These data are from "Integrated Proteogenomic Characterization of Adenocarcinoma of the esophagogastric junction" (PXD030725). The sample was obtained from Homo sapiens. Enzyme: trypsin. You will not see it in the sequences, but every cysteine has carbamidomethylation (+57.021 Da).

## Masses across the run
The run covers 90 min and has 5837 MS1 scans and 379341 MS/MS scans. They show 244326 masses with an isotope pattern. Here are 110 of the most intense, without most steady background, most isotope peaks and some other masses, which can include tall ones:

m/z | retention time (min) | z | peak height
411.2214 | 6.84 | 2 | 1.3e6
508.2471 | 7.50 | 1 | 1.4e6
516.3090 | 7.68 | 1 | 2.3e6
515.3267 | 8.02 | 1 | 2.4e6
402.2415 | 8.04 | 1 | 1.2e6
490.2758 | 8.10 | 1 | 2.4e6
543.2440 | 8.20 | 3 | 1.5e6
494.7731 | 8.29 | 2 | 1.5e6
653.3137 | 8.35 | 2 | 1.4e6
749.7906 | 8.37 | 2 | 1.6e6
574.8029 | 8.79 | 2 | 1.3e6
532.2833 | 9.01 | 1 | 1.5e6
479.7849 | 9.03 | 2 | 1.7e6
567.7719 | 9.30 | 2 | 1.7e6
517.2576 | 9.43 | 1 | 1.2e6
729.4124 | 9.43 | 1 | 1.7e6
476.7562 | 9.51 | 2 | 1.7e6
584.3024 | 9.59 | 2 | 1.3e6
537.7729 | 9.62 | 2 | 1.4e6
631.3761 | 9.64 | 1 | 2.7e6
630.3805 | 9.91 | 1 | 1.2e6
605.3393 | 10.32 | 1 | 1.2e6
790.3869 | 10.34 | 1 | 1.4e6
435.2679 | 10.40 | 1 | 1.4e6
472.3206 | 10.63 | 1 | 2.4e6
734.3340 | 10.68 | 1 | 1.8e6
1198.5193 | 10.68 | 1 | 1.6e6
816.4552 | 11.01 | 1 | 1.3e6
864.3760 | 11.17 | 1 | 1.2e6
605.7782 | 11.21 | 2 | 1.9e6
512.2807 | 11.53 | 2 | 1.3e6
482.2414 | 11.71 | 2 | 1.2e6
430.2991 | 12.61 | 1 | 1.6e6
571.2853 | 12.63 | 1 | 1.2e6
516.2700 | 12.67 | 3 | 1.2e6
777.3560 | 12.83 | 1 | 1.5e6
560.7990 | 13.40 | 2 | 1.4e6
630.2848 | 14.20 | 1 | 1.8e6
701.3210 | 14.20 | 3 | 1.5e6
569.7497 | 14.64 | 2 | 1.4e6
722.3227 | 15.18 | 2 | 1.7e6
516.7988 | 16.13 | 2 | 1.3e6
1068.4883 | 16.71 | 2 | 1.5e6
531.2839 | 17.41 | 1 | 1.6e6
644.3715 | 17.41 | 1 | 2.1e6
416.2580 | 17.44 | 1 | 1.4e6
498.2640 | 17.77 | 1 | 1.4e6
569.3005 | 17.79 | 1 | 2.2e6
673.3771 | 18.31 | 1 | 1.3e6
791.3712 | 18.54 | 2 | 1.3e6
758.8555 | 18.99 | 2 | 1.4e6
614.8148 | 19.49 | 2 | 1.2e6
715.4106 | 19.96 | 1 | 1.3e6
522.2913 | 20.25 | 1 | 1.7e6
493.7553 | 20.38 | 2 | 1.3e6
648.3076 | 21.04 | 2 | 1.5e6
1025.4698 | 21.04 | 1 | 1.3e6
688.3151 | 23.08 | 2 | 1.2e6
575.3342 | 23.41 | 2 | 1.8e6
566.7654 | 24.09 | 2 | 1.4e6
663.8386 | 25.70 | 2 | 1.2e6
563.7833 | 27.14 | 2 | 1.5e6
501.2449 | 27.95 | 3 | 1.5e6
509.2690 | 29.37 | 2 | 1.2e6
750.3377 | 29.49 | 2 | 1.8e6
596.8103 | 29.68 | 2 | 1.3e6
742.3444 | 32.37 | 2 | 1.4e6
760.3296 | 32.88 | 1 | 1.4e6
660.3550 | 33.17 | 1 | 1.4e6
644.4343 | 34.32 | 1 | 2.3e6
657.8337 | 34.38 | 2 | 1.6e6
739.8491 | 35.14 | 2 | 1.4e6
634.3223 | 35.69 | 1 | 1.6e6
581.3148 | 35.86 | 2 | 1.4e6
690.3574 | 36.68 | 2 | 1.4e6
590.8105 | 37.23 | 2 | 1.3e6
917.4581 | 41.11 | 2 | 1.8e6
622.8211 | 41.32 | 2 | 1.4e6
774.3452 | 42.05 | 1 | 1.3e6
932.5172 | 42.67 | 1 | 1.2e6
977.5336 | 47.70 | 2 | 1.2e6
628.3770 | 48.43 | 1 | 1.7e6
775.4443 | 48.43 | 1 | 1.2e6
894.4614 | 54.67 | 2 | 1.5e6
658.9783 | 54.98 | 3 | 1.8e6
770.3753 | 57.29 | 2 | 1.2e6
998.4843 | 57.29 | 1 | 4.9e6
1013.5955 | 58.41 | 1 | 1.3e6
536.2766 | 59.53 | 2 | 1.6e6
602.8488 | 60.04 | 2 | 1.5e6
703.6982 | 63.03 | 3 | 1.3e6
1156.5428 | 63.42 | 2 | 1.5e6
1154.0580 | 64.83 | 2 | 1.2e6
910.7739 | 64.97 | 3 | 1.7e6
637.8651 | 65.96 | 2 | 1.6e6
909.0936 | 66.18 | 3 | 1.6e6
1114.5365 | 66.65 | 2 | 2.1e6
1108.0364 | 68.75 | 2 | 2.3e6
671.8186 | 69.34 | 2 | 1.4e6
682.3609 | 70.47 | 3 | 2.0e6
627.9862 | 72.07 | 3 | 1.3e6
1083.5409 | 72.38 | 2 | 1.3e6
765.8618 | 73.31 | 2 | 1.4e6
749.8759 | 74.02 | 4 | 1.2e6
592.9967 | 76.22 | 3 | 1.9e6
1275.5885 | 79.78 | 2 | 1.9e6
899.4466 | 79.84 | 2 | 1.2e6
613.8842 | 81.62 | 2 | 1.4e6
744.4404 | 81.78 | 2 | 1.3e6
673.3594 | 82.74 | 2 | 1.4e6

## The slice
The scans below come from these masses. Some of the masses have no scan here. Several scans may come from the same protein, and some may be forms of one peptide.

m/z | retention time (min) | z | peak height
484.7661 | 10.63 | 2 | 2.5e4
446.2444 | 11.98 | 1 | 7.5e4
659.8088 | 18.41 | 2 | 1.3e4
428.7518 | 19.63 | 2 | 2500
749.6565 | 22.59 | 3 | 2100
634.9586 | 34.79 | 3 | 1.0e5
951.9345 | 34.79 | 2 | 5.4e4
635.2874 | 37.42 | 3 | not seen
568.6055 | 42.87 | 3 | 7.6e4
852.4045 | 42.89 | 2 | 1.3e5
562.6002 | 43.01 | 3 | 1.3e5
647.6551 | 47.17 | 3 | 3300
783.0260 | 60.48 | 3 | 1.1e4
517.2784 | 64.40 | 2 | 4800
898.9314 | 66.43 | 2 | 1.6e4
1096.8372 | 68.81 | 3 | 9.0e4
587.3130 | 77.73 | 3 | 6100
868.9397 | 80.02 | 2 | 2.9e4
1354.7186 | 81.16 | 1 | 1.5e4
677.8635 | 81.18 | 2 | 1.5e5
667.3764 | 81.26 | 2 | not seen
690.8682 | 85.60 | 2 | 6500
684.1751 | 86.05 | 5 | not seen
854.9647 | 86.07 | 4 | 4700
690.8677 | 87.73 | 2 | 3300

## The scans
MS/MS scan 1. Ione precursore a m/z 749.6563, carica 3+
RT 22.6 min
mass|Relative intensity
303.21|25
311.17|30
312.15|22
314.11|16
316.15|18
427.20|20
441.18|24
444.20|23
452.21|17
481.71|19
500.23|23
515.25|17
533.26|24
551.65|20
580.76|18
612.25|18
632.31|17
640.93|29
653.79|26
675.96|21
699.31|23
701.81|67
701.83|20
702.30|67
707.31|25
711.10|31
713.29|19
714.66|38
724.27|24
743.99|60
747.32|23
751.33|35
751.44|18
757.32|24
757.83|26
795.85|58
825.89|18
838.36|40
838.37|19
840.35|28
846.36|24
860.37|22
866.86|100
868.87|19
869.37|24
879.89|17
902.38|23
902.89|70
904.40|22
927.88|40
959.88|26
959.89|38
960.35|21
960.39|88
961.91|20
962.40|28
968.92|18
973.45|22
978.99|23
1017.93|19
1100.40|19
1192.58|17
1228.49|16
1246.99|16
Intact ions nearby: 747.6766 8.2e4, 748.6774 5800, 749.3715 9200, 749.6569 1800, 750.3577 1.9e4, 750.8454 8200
Candidates, best first:
1. GASLDAGSGEPPMDYHEDDKR | strong, 90%
From: Anoctamin-1 (ANO1, Q5XXA6)
Annotated peaks: 303.21 = y2, 481.71 = y7 2+, 701.81 = y11 2+, 838.36 = y14 2+, 866.86 = y15 2+, 902.38 = y16 2+, 959.89 = y17 2+, 444.20 = b5, 515.25 = b6, 757.32 = y12-H2O 2+, 311.17 = b4-H2O, 743.99 = p-NH3 3+, 441.18 = PPMD internal, 702.30 = y11 2+ iso1, 757.83 = y12-H2O 2+ iso1

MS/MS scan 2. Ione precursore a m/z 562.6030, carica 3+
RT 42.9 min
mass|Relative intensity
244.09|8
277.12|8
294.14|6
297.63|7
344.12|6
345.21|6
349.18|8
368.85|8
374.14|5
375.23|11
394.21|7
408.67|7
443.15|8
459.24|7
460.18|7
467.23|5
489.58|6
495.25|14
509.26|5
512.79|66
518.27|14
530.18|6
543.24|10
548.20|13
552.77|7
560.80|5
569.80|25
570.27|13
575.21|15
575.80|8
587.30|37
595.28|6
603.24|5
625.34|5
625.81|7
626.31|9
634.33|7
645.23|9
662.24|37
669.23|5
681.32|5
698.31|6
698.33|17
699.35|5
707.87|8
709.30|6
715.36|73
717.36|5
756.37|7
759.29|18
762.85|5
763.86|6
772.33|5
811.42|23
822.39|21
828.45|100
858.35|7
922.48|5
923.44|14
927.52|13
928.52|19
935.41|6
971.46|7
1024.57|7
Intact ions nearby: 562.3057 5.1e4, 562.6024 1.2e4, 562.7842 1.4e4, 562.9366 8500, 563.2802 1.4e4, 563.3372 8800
Candidates, best first:
1. SD(-18.01)SFENPVLQQHFR | very weak, 35%
2. S(-18.01)DSFENPVLQQHFR | very weak, 25%
3. SDS(-18.01)FENPVLQQHFR | very weak, 25%
The fragments leave the site open.
From: X-ray repair cross-complementing protein 6 (XRCC6, P12956)
Annotated peaks for the leading candidate: 587.30 = y4, 715.36 = y5, 828.45 = y6, 927.52 = y7, 1024.57 = y8, 512.79 = y8 2+, 569.80 = y9 2+, 634.33 = y10 2+, 707.87 = y11 2+, 548.20 = b5, 662.24 = b6, 759.29 = b7, 858.35 = b8, 570.27 = y4-NH3, 698.33 = y5-NH3, 811.42 = y6-NH3, 625.81 = y10-NH3 2+, 699.35 = y11-NH3 2+, 530.18 = b5-H2O, 244.09 = a3, 277.12 = FE internal

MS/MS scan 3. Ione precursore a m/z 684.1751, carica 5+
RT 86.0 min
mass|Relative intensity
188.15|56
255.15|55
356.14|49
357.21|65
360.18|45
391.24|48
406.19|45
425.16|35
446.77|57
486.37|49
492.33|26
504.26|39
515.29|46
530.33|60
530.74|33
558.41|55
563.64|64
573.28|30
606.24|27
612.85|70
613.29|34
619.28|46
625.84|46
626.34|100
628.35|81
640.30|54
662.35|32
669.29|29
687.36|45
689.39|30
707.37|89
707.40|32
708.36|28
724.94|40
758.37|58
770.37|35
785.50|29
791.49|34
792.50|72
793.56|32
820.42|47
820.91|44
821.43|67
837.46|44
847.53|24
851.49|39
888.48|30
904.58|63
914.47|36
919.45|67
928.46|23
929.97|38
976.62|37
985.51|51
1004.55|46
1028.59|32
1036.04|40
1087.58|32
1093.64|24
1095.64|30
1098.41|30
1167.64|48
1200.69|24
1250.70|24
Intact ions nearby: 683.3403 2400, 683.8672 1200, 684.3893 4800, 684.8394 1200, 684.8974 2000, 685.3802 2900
Candidates, best first:
1. HHYLRPSLFVYPEESLVIGSSTLFSALLIK | strong, 90%
From: X-ray repair cross-complementing protein 6 (XRCC6, P12956)
Annotated peaks: 486.37 = y4, 791.49 = y7, 904.58 = y8, 724.94 = y14 2+, 707.37 = b5, 1004.55 = b8, 1250.70 = b10, 625.84 = b10 2+, 820.42 = b13 2+, 928.46 = b15 2+, 919.45 = b15-H2O 2+

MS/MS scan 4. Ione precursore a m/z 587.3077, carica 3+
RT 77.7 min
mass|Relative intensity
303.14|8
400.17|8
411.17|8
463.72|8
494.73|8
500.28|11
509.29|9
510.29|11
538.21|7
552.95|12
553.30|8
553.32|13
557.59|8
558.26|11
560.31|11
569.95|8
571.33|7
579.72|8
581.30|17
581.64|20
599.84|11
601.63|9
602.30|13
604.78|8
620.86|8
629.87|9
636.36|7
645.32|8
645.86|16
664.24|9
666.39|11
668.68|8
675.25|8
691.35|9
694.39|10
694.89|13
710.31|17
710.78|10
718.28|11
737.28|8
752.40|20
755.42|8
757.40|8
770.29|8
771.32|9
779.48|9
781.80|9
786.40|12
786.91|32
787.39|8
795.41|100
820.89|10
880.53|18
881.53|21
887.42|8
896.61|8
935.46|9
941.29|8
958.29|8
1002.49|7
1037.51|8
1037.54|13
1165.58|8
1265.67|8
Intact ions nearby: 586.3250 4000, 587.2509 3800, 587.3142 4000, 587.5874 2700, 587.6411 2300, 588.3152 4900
Candidates, best first:
1. GLSDEQIHTILQVLGH | very strong, 99%
From: E3 ubiquitin-protein ligase RNF25 (RNF25, Q96BH1)
Annotated peaks: 553.30 = y5, 666.39 = y6, 779.48 = y7, 880.53 = y8, 509.29 = y9 2+, 629.87 = y11 2+, 694.39 = y12 2+, 795.41 = y14 2+, 500.28 = y9-H2O 2+, 620.86 = y11-H2O 2+, 786.40 = y14-H2O 2+, 786.91 = y14-NH3 2+, 581.30 = p-H2O 3+, 581.64 = p-NH3 3+, 694.89 = y12 2+ iso1

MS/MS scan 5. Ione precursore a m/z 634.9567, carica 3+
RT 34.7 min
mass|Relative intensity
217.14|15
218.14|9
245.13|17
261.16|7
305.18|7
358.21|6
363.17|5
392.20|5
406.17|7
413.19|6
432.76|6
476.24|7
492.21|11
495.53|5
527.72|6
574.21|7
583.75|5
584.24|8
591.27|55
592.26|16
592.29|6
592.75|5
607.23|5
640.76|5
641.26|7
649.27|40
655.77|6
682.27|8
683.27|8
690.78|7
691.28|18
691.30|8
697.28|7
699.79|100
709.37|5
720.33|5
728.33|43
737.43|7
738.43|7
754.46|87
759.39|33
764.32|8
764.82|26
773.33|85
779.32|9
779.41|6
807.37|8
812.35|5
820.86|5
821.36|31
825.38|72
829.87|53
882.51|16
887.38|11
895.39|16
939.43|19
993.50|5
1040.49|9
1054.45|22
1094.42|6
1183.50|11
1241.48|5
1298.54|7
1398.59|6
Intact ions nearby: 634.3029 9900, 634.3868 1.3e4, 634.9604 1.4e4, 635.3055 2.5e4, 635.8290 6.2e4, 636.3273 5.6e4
Candidates, best first:
1. IMLFTNEDNPHGNDSAK | very strong, 99%
From: X-ray repair cross-complementing protein 6 (XRCC6, P12956)
Annotated peaks: 305.18 = y3, 591.27 = y6, 728.33 = y7, 825.38 = y8, 413.19 = y8 2+, 939.43 = y9, 1054.45 = y10, 527.72 = y10 2+, 1183.50 = y11, 592.26 = y11 2+, 649.27 = y12 2+, 1398.59 = y13, 699.79 = y13 2+, 773.33 = y14 2+, 829.87 = y15 2+, 895.39 = y16 2+, 245.13 = b2, 358.21 = b3, 807.37 = y8-H2O, 583.75 = y11-NH3 2+, 640.76 = y12-NH3 2+, 690.78 = y13-H2O 2+, 691.28 = y13-NH3 2+, 764.32 = y14-H2O 2+, 764.82 = y14-NH3 2+, 820.86 = y15-H2O 2+, 821.36 = y15-NH3 2+, 217.14 = a2, 261.16 = LF internal, 363.17 = FTN internal, 392.20 = MLF internal, 492.21 = FTNE internal, 641.26 = y12-NH3 2+ iso1

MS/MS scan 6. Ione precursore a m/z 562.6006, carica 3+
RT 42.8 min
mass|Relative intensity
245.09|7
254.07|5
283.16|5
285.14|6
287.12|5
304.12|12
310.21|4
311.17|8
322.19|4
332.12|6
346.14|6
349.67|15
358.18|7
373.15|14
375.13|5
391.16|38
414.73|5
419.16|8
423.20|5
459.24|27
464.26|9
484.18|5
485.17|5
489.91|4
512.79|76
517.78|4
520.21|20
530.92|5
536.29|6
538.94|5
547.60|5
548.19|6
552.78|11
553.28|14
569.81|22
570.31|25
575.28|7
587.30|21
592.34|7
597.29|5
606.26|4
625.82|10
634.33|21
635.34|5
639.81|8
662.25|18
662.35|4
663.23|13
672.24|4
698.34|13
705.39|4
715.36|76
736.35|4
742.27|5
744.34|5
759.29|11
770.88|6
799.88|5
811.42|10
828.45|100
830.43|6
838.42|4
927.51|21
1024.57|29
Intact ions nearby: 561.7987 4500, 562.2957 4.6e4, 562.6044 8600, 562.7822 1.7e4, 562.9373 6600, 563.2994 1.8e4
Candidates, best first:
1. SD(-18.01)SFENPVLQQHFR | weak, 40%
2. SDS(-18.01)FENPVLQQHFR | very weak, 35%
3. S(-18.01)DSFENPVLQQHFR | very weak, 15%
The fragments leave the site open.
From: X-ray repair cross-complementing protein 6 (XRCC6, P12956)
Annotated peaks for the leading candidate: 322.19 = y2, 459.24 = y3, 587.30 = y4, 715.36 = y5, 358.18 = y5 2+, 828.45 = y6, 414.73 = y6 2+, 927.51 = y7, 464.26 = y7 2+, 1024.57 = y8, 512.79 = y8 2+, 569.81 = y9 2+, 634.33 = y10 2+, 799.88 = y13 2+, 419.16 = b4, 548.19 = b5, 662.25 = b6, 759.29 = b7, 698.34 = y5-NH3, 349.67 = y5-NH3 2+, 811.42 = y6-NH3, 625.82 = y10-NH3 2+, 254.07 = b3-H2O, 742.27 = b7-NH3, 391.16 = a4, 310.21 = PVL internal, 311.17 = NPV internal, 332.12 = D(-18.01)SF internal, 570.31 = y9 2+ iso1

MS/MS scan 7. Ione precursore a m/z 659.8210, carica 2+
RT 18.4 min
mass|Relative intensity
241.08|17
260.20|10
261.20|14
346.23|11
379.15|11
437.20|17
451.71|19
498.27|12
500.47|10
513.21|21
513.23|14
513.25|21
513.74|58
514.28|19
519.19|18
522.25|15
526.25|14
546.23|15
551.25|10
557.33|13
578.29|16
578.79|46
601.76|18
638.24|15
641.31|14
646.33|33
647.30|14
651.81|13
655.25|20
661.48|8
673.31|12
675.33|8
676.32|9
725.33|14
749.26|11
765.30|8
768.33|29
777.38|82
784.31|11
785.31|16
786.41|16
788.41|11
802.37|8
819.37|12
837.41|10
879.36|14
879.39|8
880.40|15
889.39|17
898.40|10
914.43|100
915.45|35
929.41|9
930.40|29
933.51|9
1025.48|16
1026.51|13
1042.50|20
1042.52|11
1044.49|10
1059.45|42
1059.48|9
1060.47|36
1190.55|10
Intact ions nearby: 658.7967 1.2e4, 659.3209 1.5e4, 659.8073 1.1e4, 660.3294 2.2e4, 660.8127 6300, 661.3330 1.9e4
Candidates, best first:
1. YIQHMEQELK | very strong, 99%
From: E3 ubiquitin-protein ligase RNF25 (RNF25, Q96BH1)
Annotated peaks: 646.33 = y5, 777.38 = y6, 914.43 = y7, 1042.50 = y8, 578.29 = y9 2+, 673.31 = b5, 802.37 = b6, 930.40 = b7, 1059.45 = b8, 1025.48 = y8-NH3, 513.23 = y8-NH3 2+, 785.31 = b6-NH3

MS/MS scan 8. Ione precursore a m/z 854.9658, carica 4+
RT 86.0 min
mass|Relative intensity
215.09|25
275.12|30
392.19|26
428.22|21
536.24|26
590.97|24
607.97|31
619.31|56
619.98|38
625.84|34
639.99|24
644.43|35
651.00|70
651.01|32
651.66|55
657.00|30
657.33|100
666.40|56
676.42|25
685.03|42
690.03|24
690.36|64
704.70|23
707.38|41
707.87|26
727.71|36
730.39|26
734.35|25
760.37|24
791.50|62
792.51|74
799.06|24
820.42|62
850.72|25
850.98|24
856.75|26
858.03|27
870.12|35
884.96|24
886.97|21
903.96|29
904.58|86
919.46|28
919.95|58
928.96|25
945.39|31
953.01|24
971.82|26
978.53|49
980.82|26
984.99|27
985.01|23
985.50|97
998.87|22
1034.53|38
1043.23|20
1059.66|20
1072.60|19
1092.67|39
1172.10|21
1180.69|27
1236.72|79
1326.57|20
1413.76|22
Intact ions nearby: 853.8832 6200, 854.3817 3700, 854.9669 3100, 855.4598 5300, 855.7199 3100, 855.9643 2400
Same neutral mass as scan 3, at another charge and at about the same time. Recurring here: that scan's b5, b10 2+, b13 2+, y7 and y8.
Candidates, best first:
1. HHYLRPSLFVYPEESLVIGSSTLFSALLIK | strong, 90%
From: X-ray repair cross-complementing protein 6 (XRCC6, P12956)
Annotated peaks: 644.43 = y6, 791.50 = y7, 904.58 = y8, 1092.67 = y10, 1236.72 = y12, 275.12 = b2, 707.38 = b5, 625.84 = b10 2+, 1413.76 = b11, 820.42 = b13 2+, 619.31 = b15 3+, 985.01 = b16 2+, 657.00 = b16 3+, 1034.53 = b17 2+, 690.03 = b17 3+, 727.71 = b18 3+, 666.40 = y13-H2O 2+, 690.36 = b5-NH3, 919.46 = b15-H2O 2+, 919.95 = b15-NH3 2+, 850.72 = p-NH3 4+

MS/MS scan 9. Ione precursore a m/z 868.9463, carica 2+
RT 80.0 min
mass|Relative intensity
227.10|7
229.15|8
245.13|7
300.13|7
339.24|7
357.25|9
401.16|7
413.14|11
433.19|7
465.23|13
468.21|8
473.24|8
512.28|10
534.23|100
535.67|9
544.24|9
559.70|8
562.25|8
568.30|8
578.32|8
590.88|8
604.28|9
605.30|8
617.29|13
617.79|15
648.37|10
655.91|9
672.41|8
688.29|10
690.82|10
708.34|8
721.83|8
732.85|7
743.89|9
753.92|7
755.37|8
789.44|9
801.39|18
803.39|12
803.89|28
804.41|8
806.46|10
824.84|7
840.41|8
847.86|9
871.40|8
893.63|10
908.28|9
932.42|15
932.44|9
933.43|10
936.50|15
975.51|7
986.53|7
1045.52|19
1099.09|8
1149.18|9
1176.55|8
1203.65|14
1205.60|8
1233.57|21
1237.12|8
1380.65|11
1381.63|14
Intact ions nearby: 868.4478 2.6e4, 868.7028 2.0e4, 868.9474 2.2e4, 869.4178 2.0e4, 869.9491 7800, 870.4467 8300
Candidates, best first:
1. RFDDPGLMLMGFKPL | very strong, 99%
From: X-ray repair cross-complementing protein 6 (XRCC6, P12956)
Annotated peaks: 229.15 = y2, 357.25 = y3, 936.50 = y8, 1203.65 = y11, 534.23 = b4, 688.29 = b6, 801.39 = b7, 932.44 = b8, 1045.52 = b9, 1176.55 = b10, 1233.57 = b11, 617.29 = b11 2+, 1380.65 = b12, 690.82 = b12 2+, 803.39 = b14 2+, 433.19 = MLMG internal, 617.79 = b11 2+ iso1, 933.43 = b8 iso1

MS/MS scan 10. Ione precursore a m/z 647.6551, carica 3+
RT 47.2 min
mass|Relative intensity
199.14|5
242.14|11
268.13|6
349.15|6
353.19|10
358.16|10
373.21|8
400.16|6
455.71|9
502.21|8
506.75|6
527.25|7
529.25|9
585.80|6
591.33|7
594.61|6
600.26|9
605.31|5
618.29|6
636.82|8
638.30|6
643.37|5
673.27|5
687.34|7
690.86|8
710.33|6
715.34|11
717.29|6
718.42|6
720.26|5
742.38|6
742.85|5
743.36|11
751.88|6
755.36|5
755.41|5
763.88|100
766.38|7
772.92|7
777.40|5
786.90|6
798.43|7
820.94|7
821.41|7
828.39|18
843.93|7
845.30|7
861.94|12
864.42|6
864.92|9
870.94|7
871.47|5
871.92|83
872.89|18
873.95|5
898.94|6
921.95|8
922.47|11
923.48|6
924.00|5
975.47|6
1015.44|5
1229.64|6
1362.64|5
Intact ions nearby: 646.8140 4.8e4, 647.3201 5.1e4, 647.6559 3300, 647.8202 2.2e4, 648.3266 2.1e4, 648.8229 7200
Candidates, best first:
1. VVSEPAMGHSDLLELESK | strong, 90%
From: Intraflagellar transport protein 81 homolog (IFT81, Q8WYA0)
Annotated peaks: 605.31 = y5, 585.80 = y10 2+, 715.34 = y13 2+, 763.88 = y14 2+, 828.39 = y15 2+, 871.92 = y16 2+, 199.14 = b2, 755.36 = y14-NH3 2+

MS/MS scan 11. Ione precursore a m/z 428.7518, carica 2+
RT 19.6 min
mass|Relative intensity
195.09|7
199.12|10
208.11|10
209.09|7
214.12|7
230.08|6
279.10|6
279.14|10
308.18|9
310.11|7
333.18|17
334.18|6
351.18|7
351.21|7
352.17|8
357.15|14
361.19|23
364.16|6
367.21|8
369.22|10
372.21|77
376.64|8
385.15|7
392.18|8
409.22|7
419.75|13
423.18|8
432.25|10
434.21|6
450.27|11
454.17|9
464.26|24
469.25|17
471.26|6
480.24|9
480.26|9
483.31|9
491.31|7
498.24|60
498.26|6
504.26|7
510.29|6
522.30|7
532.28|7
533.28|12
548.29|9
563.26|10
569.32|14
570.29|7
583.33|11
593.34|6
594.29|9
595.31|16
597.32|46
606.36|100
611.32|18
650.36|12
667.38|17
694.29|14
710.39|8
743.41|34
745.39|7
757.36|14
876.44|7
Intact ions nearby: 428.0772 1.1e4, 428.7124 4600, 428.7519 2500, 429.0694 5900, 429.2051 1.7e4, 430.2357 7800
Candidates, best first:
1. IHGVGFVK | very strong, 99%
From: Anoctamin-1 (ANO1, Q5XXA6)
Annotated peaks: 450.27 = y4, 606.36 = y6, 743.41 = y7, 372.21 = y7 2+, 464.26 = b5, 611.32 = b6, 710.39 = b7, 583.33 = a6, 419.75 = p-H2O 2+, 214.12 = GVG internal, 351.18 = HGVG internal

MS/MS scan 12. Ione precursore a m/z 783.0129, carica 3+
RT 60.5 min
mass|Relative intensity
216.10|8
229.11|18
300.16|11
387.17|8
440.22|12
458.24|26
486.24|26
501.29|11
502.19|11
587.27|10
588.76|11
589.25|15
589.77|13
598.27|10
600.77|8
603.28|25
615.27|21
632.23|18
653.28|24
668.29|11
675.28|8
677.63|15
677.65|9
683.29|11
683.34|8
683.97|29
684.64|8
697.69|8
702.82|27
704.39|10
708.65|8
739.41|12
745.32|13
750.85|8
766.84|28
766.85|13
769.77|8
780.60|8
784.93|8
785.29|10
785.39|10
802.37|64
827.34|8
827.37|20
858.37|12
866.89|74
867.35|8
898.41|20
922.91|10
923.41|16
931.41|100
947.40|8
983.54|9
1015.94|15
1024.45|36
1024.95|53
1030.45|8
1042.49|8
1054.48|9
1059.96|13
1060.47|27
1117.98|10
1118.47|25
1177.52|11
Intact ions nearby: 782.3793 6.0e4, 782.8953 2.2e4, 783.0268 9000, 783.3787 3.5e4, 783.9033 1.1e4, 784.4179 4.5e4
Candidates, best first:
1. LDAWEEAQVEFMASHGNDAAR | very strong, 99%
From: Arf-GAP with dual PH domain-containing protein 1 (ADAP1, O75689)
Annotated peaks: 603.28 = y6, 827.37 = y8, 898.41 = y9, 588.76 = y11 2+, 653.28 = y12 2+, 702.82 = y13 2+, 766.85 = y14 2+, 802.37 = y15 2+, 866.89 = y16 2+, 931.41 = y17 2+, 1024.45 = y18 2+, 1059.96 = y19 2+, 745.32 = y20 3+, 229.11 = b2, 300.16 = b3, 486.24 = b4, 615.27 = b5, 1042.49 = b9, 1015.94 = b18 2+, 858.37 = y16-NH3 2+, 922.91 = y17-NH3 2+, 458.24 = a4, 387.17 = AWE internal, 502.19 = DAWE internal, 923.41 = y17-NH3 2+ iso1, 1024.95 = y18 2+ iso1, 1060.47 = y19 2+ iso1

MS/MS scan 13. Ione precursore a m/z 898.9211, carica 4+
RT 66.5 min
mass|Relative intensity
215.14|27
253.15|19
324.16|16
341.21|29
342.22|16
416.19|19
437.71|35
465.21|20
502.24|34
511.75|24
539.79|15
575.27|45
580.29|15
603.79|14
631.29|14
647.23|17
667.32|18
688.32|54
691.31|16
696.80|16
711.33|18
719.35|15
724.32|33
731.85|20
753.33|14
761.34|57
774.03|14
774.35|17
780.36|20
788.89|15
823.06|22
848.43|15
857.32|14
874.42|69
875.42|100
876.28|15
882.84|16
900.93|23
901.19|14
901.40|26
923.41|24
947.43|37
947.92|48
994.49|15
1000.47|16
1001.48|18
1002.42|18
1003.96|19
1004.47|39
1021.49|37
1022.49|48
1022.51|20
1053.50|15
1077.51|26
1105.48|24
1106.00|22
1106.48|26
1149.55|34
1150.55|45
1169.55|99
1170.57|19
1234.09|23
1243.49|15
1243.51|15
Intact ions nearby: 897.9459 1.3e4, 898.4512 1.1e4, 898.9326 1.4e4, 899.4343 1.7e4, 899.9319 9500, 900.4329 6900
Candidates, best first:
1. FRCPEALFQPCFLGM(+15.99)ESCGIHKTTFN(+0.98)SIVK picked at isotope +1 | very weak, 15%
2. FRCPEALFQPCFLGM(+15.99)ESCGIHKTTFNSIVK picked at isotope +2 | very weak, 10%
3. something unlisted | moderate, 75%
The 1 Da shift has two readings: isotope or deamidation.
From: Putative beta-actin-like protein 3 (POTEKP, Q9BYX7), if the peptide is right
Annotated peaks for the leading candidate: 761.34 = b6, 874.42 = b7, 437.71 = b7 2+, 1021.49 = b8, 1149.55 = b9, 575.27 = b9 2+, 215.14 = y4-NH3 2+, 1004.47 = b8-NH3, 502.24 = b8-H2O 2+, 875.42 = b7 iso1, 1022.49 = b8 iso1, 1150.55 = b9 iso1

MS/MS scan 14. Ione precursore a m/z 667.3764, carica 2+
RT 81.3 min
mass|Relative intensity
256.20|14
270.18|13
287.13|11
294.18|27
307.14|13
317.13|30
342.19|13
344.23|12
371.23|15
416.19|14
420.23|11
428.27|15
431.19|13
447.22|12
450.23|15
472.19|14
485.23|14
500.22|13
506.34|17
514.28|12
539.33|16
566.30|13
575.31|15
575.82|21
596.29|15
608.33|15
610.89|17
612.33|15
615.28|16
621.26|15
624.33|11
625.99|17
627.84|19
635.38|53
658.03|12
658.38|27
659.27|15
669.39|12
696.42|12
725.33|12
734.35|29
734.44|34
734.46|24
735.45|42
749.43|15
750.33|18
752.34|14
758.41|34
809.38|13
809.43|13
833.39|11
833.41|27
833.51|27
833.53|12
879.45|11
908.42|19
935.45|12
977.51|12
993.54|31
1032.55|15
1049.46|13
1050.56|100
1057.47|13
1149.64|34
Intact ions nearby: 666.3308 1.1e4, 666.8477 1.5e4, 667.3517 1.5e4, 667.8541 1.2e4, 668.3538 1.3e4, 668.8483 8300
Candidates, best first:
1. LAVGCVVELVFK | very strong, 99%
From: Histone deacetylase 4 (HDAC4, P56524)
Annotated peaks: 294.18 = y2, 506.34 = y4, 635.38 = y5, 734.44 = y6, 833.51 = y7, 993.54 = y8, 1050.56 = y9, 1149.64 = y10, 575.31 = y10 2+, 1032.55 = y9-H2O, 658.38 = p-H2O 2+, 416.19 = VGCV internal, 575.82 = y10 2+ iso1

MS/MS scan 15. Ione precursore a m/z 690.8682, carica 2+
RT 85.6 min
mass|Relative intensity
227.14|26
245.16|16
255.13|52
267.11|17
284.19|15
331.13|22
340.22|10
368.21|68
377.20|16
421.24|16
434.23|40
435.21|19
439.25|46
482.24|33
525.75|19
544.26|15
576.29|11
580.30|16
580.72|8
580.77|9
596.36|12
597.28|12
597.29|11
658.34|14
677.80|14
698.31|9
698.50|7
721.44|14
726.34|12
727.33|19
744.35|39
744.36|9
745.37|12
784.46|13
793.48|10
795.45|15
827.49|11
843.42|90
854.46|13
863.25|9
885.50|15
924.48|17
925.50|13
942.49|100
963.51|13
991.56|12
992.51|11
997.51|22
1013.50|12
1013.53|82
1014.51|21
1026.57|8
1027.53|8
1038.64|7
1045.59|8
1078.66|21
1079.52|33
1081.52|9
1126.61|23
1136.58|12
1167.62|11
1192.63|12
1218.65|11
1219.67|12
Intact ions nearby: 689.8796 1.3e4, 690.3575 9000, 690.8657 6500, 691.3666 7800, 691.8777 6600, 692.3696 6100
Candidates, best first:
1. (+26.02)-DLLAVVFYGTEK | strong, 90%
From: X-ray repair cross-complementing protein 6 (XRCC6, P12956)
Annotated peaks: 377.20 = y3, 434.23 = y4, 597.29 = y5, 744.36 = y6, 843.42 = y7, 942.49 = y8, 1013.53 = y9, 1126.61 = y10, 255.13 = b2, 368.21 = b3, 439.25 = b4, 784.46 = b7, 726.34 = y6-H2O, 727.33 = y6-NH3, 924.48 = y8-H2O, 421.24 = b4-H2O, 227.14 = a2, 340.22 = a3

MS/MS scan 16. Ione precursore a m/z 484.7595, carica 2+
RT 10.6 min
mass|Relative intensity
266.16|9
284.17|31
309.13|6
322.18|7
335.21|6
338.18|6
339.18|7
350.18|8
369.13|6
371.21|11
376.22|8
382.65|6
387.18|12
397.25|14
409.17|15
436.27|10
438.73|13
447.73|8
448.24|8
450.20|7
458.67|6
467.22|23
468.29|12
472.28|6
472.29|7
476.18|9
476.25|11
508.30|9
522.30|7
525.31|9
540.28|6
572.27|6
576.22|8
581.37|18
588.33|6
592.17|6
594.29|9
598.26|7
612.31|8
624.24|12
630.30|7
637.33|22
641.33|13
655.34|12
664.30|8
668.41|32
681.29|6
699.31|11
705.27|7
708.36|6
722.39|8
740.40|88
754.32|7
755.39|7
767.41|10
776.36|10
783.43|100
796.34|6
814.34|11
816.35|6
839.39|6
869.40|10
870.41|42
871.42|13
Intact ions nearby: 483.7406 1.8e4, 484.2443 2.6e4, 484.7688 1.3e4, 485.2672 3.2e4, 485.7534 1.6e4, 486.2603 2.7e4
Candidates, best first:
1. DISQQIHK | strong, 95%
From: Anoctamin-1 (ANO1, Q5XXA6)
Annotated peaks: 284.17 = y2, 397.25 = y3, 525.31 = y4, 740.40 = y6, 266.16 = y2-H2O, 722.39 = y6-H2O, 476.25 = p-NH3 2+

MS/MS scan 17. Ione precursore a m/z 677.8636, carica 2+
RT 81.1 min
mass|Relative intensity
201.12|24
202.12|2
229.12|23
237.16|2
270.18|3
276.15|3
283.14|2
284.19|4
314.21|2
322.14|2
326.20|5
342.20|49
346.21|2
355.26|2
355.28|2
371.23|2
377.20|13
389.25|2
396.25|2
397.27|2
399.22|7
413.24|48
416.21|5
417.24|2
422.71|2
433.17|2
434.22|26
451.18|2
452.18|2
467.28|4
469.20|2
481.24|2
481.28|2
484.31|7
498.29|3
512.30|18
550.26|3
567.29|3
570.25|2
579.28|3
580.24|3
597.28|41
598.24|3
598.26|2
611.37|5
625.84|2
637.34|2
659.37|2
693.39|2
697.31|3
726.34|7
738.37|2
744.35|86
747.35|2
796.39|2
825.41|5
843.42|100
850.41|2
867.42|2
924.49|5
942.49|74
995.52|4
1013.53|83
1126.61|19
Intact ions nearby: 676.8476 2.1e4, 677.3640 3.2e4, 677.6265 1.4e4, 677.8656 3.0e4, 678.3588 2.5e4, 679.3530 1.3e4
Compared with scan 15, this peptide measures about 26.01 Da lighter. Shared peaks include that scan's y3, y4, y5, y6, y7, y8, y9 and y10. Shifted by that mass: that scan's b2 to 229.12, b3 to 342.20, b4 to 413.24.
Candidates, best first:
1. DLLAVVFYGTEK | very strong, 99%
From: X-ray repair cross-complementing protein 6 (XRCC6, P12956)
Annotated peaks: 276.15 = y2, 377.20 = y3, 434.22 = y4, 597.28 = y5, 744.35 = y6, 843.42 = y7, 942.49 = y8, 1013.53 = y9, 1126.61 = y10, 229.12 = b2, 342.20 = b3, 413.24 = b4, 512.30 = b5, 611.37 = b6, 416.21 = y4-H2O, 579.28 = y5-H2O, 726.34 = y6-H2O, 825.41 = y7-H2O, 924.49 = y8-H2O, 995.52 = y9-H2O, 201.12 = a2, 314.21 = a3, 484.31 = a5, 270.18 = AVV internal, 284.19 = LAV internal, 322.14 = YGT internal, 346.21 = VVF internal, 451.18 = YGTE internal, 469.20 = FYGT internal

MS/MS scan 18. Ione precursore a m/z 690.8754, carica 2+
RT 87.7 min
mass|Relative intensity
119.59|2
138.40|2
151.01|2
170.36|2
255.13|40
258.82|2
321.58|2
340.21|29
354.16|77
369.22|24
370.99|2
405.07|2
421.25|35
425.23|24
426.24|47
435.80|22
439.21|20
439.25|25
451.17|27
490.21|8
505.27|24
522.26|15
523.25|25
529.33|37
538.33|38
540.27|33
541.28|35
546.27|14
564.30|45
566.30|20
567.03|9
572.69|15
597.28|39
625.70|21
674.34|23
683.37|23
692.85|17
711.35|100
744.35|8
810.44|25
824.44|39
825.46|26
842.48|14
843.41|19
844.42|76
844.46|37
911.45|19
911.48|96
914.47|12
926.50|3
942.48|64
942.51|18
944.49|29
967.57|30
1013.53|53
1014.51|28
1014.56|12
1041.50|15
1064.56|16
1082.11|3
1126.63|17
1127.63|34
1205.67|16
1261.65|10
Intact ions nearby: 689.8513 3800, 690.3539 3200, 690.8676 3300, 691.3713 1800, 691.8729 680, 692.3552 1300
Same precursor as scan 15, but 2 min later. Shared peaks include scan 15's b2, b4, y5, y6, y7, y8, y9 and y10.
Candidates, best first:
1. (+26.02)-DLLAVVFYGTEK | strong, 85%
2. something unlisted | very weak, 15%
From: X-ray repair cross-complementing protein 6 (XRCC6, P12956)
Annotated peaks: 597.28 = y5, 744.35 = y6, 843.41 = y7, 942.48 = y8, 1013.53 = y9, 1126.63 = y10, 255.13 = b2, 439.25 = b4, 538.33 = b5, 421.25 = b4-H2O

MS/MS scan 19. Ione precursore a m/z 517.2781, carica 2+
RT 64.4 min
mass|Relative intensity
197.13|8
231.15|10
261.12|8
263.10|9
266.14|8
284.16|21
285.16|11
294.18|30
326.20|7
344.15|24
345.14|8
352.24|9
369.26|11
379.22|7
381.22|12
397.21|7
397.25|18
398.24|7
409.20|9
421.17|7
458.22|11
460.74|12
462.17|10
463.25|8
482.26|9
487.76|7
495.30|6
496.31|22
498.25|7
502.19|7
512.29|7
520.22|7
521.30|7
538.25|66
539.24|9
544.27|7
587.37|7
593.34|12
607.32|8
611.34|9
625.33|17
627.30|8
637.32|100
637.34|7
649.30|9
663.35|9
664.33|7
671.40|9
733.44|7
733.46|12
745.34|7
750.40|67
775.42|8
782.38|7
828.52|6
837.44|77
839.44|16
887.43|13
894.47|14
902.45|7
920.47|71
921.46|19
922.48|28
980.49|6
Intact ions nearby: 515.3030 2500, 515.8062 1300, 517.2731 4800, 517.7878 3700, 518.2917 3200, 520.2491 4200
Candidates, best first: none found

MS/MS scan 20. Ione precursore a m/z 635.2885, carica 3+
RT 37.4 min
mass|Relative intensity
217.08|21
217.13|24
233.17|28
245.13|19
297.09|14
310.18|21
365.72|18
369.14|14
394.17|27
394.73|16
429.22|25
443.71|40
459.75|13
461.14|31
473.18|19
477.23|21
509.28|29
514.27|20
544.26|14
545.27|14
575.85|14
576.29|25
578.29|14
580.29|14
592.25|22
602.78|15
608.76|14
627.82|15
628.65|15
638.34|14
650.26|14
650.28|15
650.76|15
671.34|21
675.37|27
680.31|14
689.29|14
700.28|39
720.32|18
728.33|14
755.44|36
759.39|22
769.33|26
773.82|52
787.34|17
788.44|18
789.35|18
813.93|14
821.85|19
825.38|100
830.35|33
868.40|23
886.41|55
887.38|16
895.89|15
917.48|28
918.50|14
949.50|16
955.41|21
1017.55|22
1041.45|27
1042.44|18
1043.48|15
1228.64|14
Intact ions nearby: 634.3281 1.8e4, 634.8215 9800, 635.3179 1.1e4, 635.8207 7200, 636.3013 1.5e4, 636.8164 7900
Compared with scan 5, this peptide measures about 1.00 Da heavier. The peaks in common include scan 5's b2, y7, y8 and y11 2+. Moved by the same mass, divided by the ion's charge: scan 5's y13 2+ to 700.28, y14 2+ to 773.82, y15 2+ to 830.35, y16 2+ to 895.89.
Candidates, best first:
1. IMLFTN(+0.98)EDNPHGNDSAK | moderate, 80%
2. IMLFTNEDN(+0.98)PHGNDSAK | very weak, 5%
The fragments leave the site open.
From: X-ray repair cross-complementing protein 6 (XRCC6, P12956)
Annotated peaks for the leading candidate: 728.33 = y7, 825.38 = y8, 592.25 = y11 2+, 700.28 = y13 2+, 773.82 = y14 2+, 830.35 = y15 2+, 895.89 = y16 2+, 245.13 = b2, 821.85 = y15-NH3 2+, 887.38 = y16-NH3 2+, 217.13 = a2, 461.14 = TN(+0.98)ED internal, 477.23 = LFTN(+0.98) internal

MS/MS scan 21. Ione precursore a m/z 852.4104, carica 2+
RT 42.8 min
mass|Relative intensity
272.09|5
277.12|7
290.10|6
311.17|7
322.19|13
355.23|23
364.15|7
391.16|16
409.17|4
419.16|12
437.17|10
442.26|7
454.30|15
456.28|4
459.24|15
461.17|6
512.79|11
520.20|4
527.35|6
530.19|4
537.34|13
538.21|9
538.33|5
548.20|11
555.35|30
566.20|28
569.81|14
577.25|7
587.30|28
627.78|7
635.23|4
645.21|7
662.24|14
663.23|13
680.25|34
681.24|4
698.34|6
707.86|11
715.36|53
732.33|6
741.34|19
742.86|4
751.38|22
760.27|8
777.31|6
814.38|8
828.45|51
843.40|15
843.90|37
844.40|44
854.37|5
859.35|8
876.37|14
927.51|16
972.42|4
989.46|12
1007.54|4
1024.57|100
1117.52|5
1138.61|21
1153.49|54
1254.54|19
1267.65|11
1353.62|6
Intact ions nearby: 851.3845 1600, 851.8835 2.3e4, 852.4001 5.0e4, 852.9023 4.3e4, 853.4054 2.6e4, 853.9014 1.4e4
Candidates, best first:
1. SDSFENPVLQQHFR | very strong, 99%
From: X-ray repair cross-complementing protein 6 (XRCC6, P12956)
Annotated peaks: 322.19 = y2, 459.24 = y3, 587.30 = y4, 715.36 = y5, 828.45 = y6, 927.51 = y7, 1024.57 = y8, 512.79 = y8 2+, 1138.61 = y9, 569.81 = y9 2+, 1267.65 = y10, 707.86 = y11 2+, 751.38 = y12 2+, 290.10 = b3, 437.17 = b4, 566.20 = b5, 680.25 = b6, 777.31 = b7, 876.37 = b8, 989.46 = b9, 1117.52 = b10, 698.34 = y5-NH3, 1007.54 = y8-NH3, 742.86 = y12-NH3 2+, 272.09 = b3-H2O, 419.16 = b4-H2O, 548.20 = b5-H2O, 662.24 = b6-H2O, 663.23 = b6-NH3, 760.27 = b7-NH3, 859.35 = b8-NH3, 972.42 = b9-NH3, 409.17 = a4, 538.21 = a5, 843.40 = p-H2O 2+, 843.90 = p-NH3 2+, 277.12 = FE internal, 311.17 = NPV internal, 364.15 = SFE internal, 391.16 = FEN internal, 844.40 = p-NH3 2+ iso1

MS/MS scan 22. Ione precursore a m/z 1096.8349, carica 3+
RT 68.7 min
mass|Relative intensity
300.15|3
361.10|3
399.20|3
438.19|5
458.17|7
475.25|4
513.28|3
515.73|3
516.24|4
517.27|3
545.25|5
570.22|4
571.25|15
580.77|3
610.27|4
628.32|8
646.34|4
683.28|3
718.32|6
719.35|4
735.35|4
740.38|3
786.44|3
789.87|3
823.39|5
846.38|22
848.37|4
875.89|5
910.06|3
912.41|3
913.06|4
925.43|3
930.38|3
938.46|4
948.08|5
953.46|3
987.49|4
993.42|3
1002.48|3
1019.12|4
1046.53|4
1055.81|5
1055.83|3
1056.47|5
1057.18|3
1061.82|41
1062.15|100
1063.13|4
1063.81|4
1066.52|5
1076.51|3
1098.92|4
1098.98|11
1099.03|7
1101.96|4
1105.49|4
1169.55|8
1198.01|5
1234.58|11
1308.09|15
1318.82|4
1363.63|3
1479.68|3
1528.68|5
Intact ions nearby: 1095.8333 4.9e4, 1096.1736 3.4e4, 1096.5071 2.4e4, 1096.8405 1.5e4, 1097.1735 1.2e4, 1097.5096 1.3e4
Candidates, best first:
1. CPEALFQPCFLGM(+15.99)ESCGIHKTTFN(+0.98)SIVK | very weak, 30%
2. CPEALFQPCFLGM(+15.99)ESCGIHKTTFNSIVK picked at isotope +1 | very weak, 20%
3. something unlisted | weak, 50%
The 1 Da shift has two readings: isotope or deamidation.
From: Putative beta-actin-like protein 3 (POTEKP, Q9BYX7), if the peptide is right
Annotated peaks for the leading candidate: 458.17 = b4, 571.25 = b5, 718.32 = b6, 846.38 = b7, 1363.63 = b11, 925.43 = b8-H2O

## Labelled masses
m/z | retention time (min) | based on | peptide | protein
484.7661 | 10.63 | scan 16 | DISQQIHK | ANO1
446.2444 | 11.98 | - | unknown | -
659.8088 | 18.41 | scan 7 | YIQHMEQELK | RNF25
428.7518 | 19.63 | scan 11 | IHGVGFVK | ANO1
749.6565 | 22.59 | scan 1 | GASLDAGSGEPPMDYHEDDKR | ANO1
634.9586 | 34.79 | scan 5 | IMLFTNEDNPHGNDSAK | XRCC6
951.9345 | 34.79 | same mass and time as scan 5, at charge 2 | IMLFTNEDNPHGNDSAK | XRCC6
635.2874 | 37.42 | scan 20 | IMLFTN(+0.98)EDNPHGNDSAK (site uncertain) | XRCC6
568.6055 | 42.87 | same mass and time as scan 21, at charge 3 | SDSFENPVLQQHFR | XRCC6
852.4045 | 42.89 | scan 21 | SDSFENPVLQQHFR | XRCC6
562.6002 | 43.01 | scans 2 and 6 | SD(-18.01)SFENPVLQQHFR (site uncertain) | XRCC6
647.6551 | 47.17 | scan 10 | VVSEPAMGHSDLLELESK | IFT81
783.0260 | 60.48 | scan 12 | LDAWEEAQVEFMASHGNDAAR | ADAP1
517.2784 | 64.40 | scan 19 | unknown | -
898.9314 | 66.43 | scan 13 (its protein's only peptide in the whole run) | FRCPEALFQPCFLGM(+15.99)ESCGIHKTTFN(+0.98)SIVK picked at isotope +1 (only a guess) | POTEKP, if the peptide is right (rests on one peptide)
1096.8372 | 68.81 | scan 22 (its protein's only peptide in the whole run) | CPEALFQPCFLGM(+15.99)ESCGIHKTTFN(+0.98)SIVK (only a guess) | POTEKP, if the peptide is right (rests on one peptide)
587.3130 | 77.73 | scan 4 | GLSDEQIHTILQVLGH | RNF25
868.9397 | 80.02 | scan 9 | RFDDPGLMLMGFKPL | XRCC6
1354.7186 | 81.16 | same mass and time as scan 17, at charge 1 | DLLAVVFYGTEK | XRCC6
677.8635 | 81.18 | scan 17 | DLLAVVFYGTEK | XRCC6
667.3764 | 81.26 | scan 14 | LAVGCVVELVFK | HDAC4
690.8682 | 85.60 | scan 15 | (+26.02)-DLLAVVFYGTEK | XRCC6
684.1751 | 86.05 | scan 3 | HHYLRPSLFVYPEESLVIGSSTLFSALLIK | XRCC6
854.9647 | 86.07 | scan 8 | HHYLRPSLFVYPEESLVIGSSTLFSALLIK | XRCC6
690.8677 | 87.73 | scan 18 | (+26.02)-DLLAVVFYGTEK | XRCC6

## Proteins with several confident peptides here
- Scans 1, 11 and 16: 3 peptides of Anoctamin-1 (ANO1, Q5XXA6). These scans cover residues 105-125, 150-157 and 918-925 of its 986 residues.
- Scans 2, 3, 5, 6, 8, 9, 15, 17, 18, 20 and 21: 5 peptides of X-ray repair cross-complementing protein 6 (XRCC6, P12956). These scans cover residues 81-92, 166-182, 339-353, 359-388 and 475-488 of its 609 residues.
- Scans 4 and 7: 2 peptides of E3 ubiquitin-protein ligase RNF25 (RNF25, Q96BH1). These scans cover residues 88-103 and 165-174 of its 459 residues.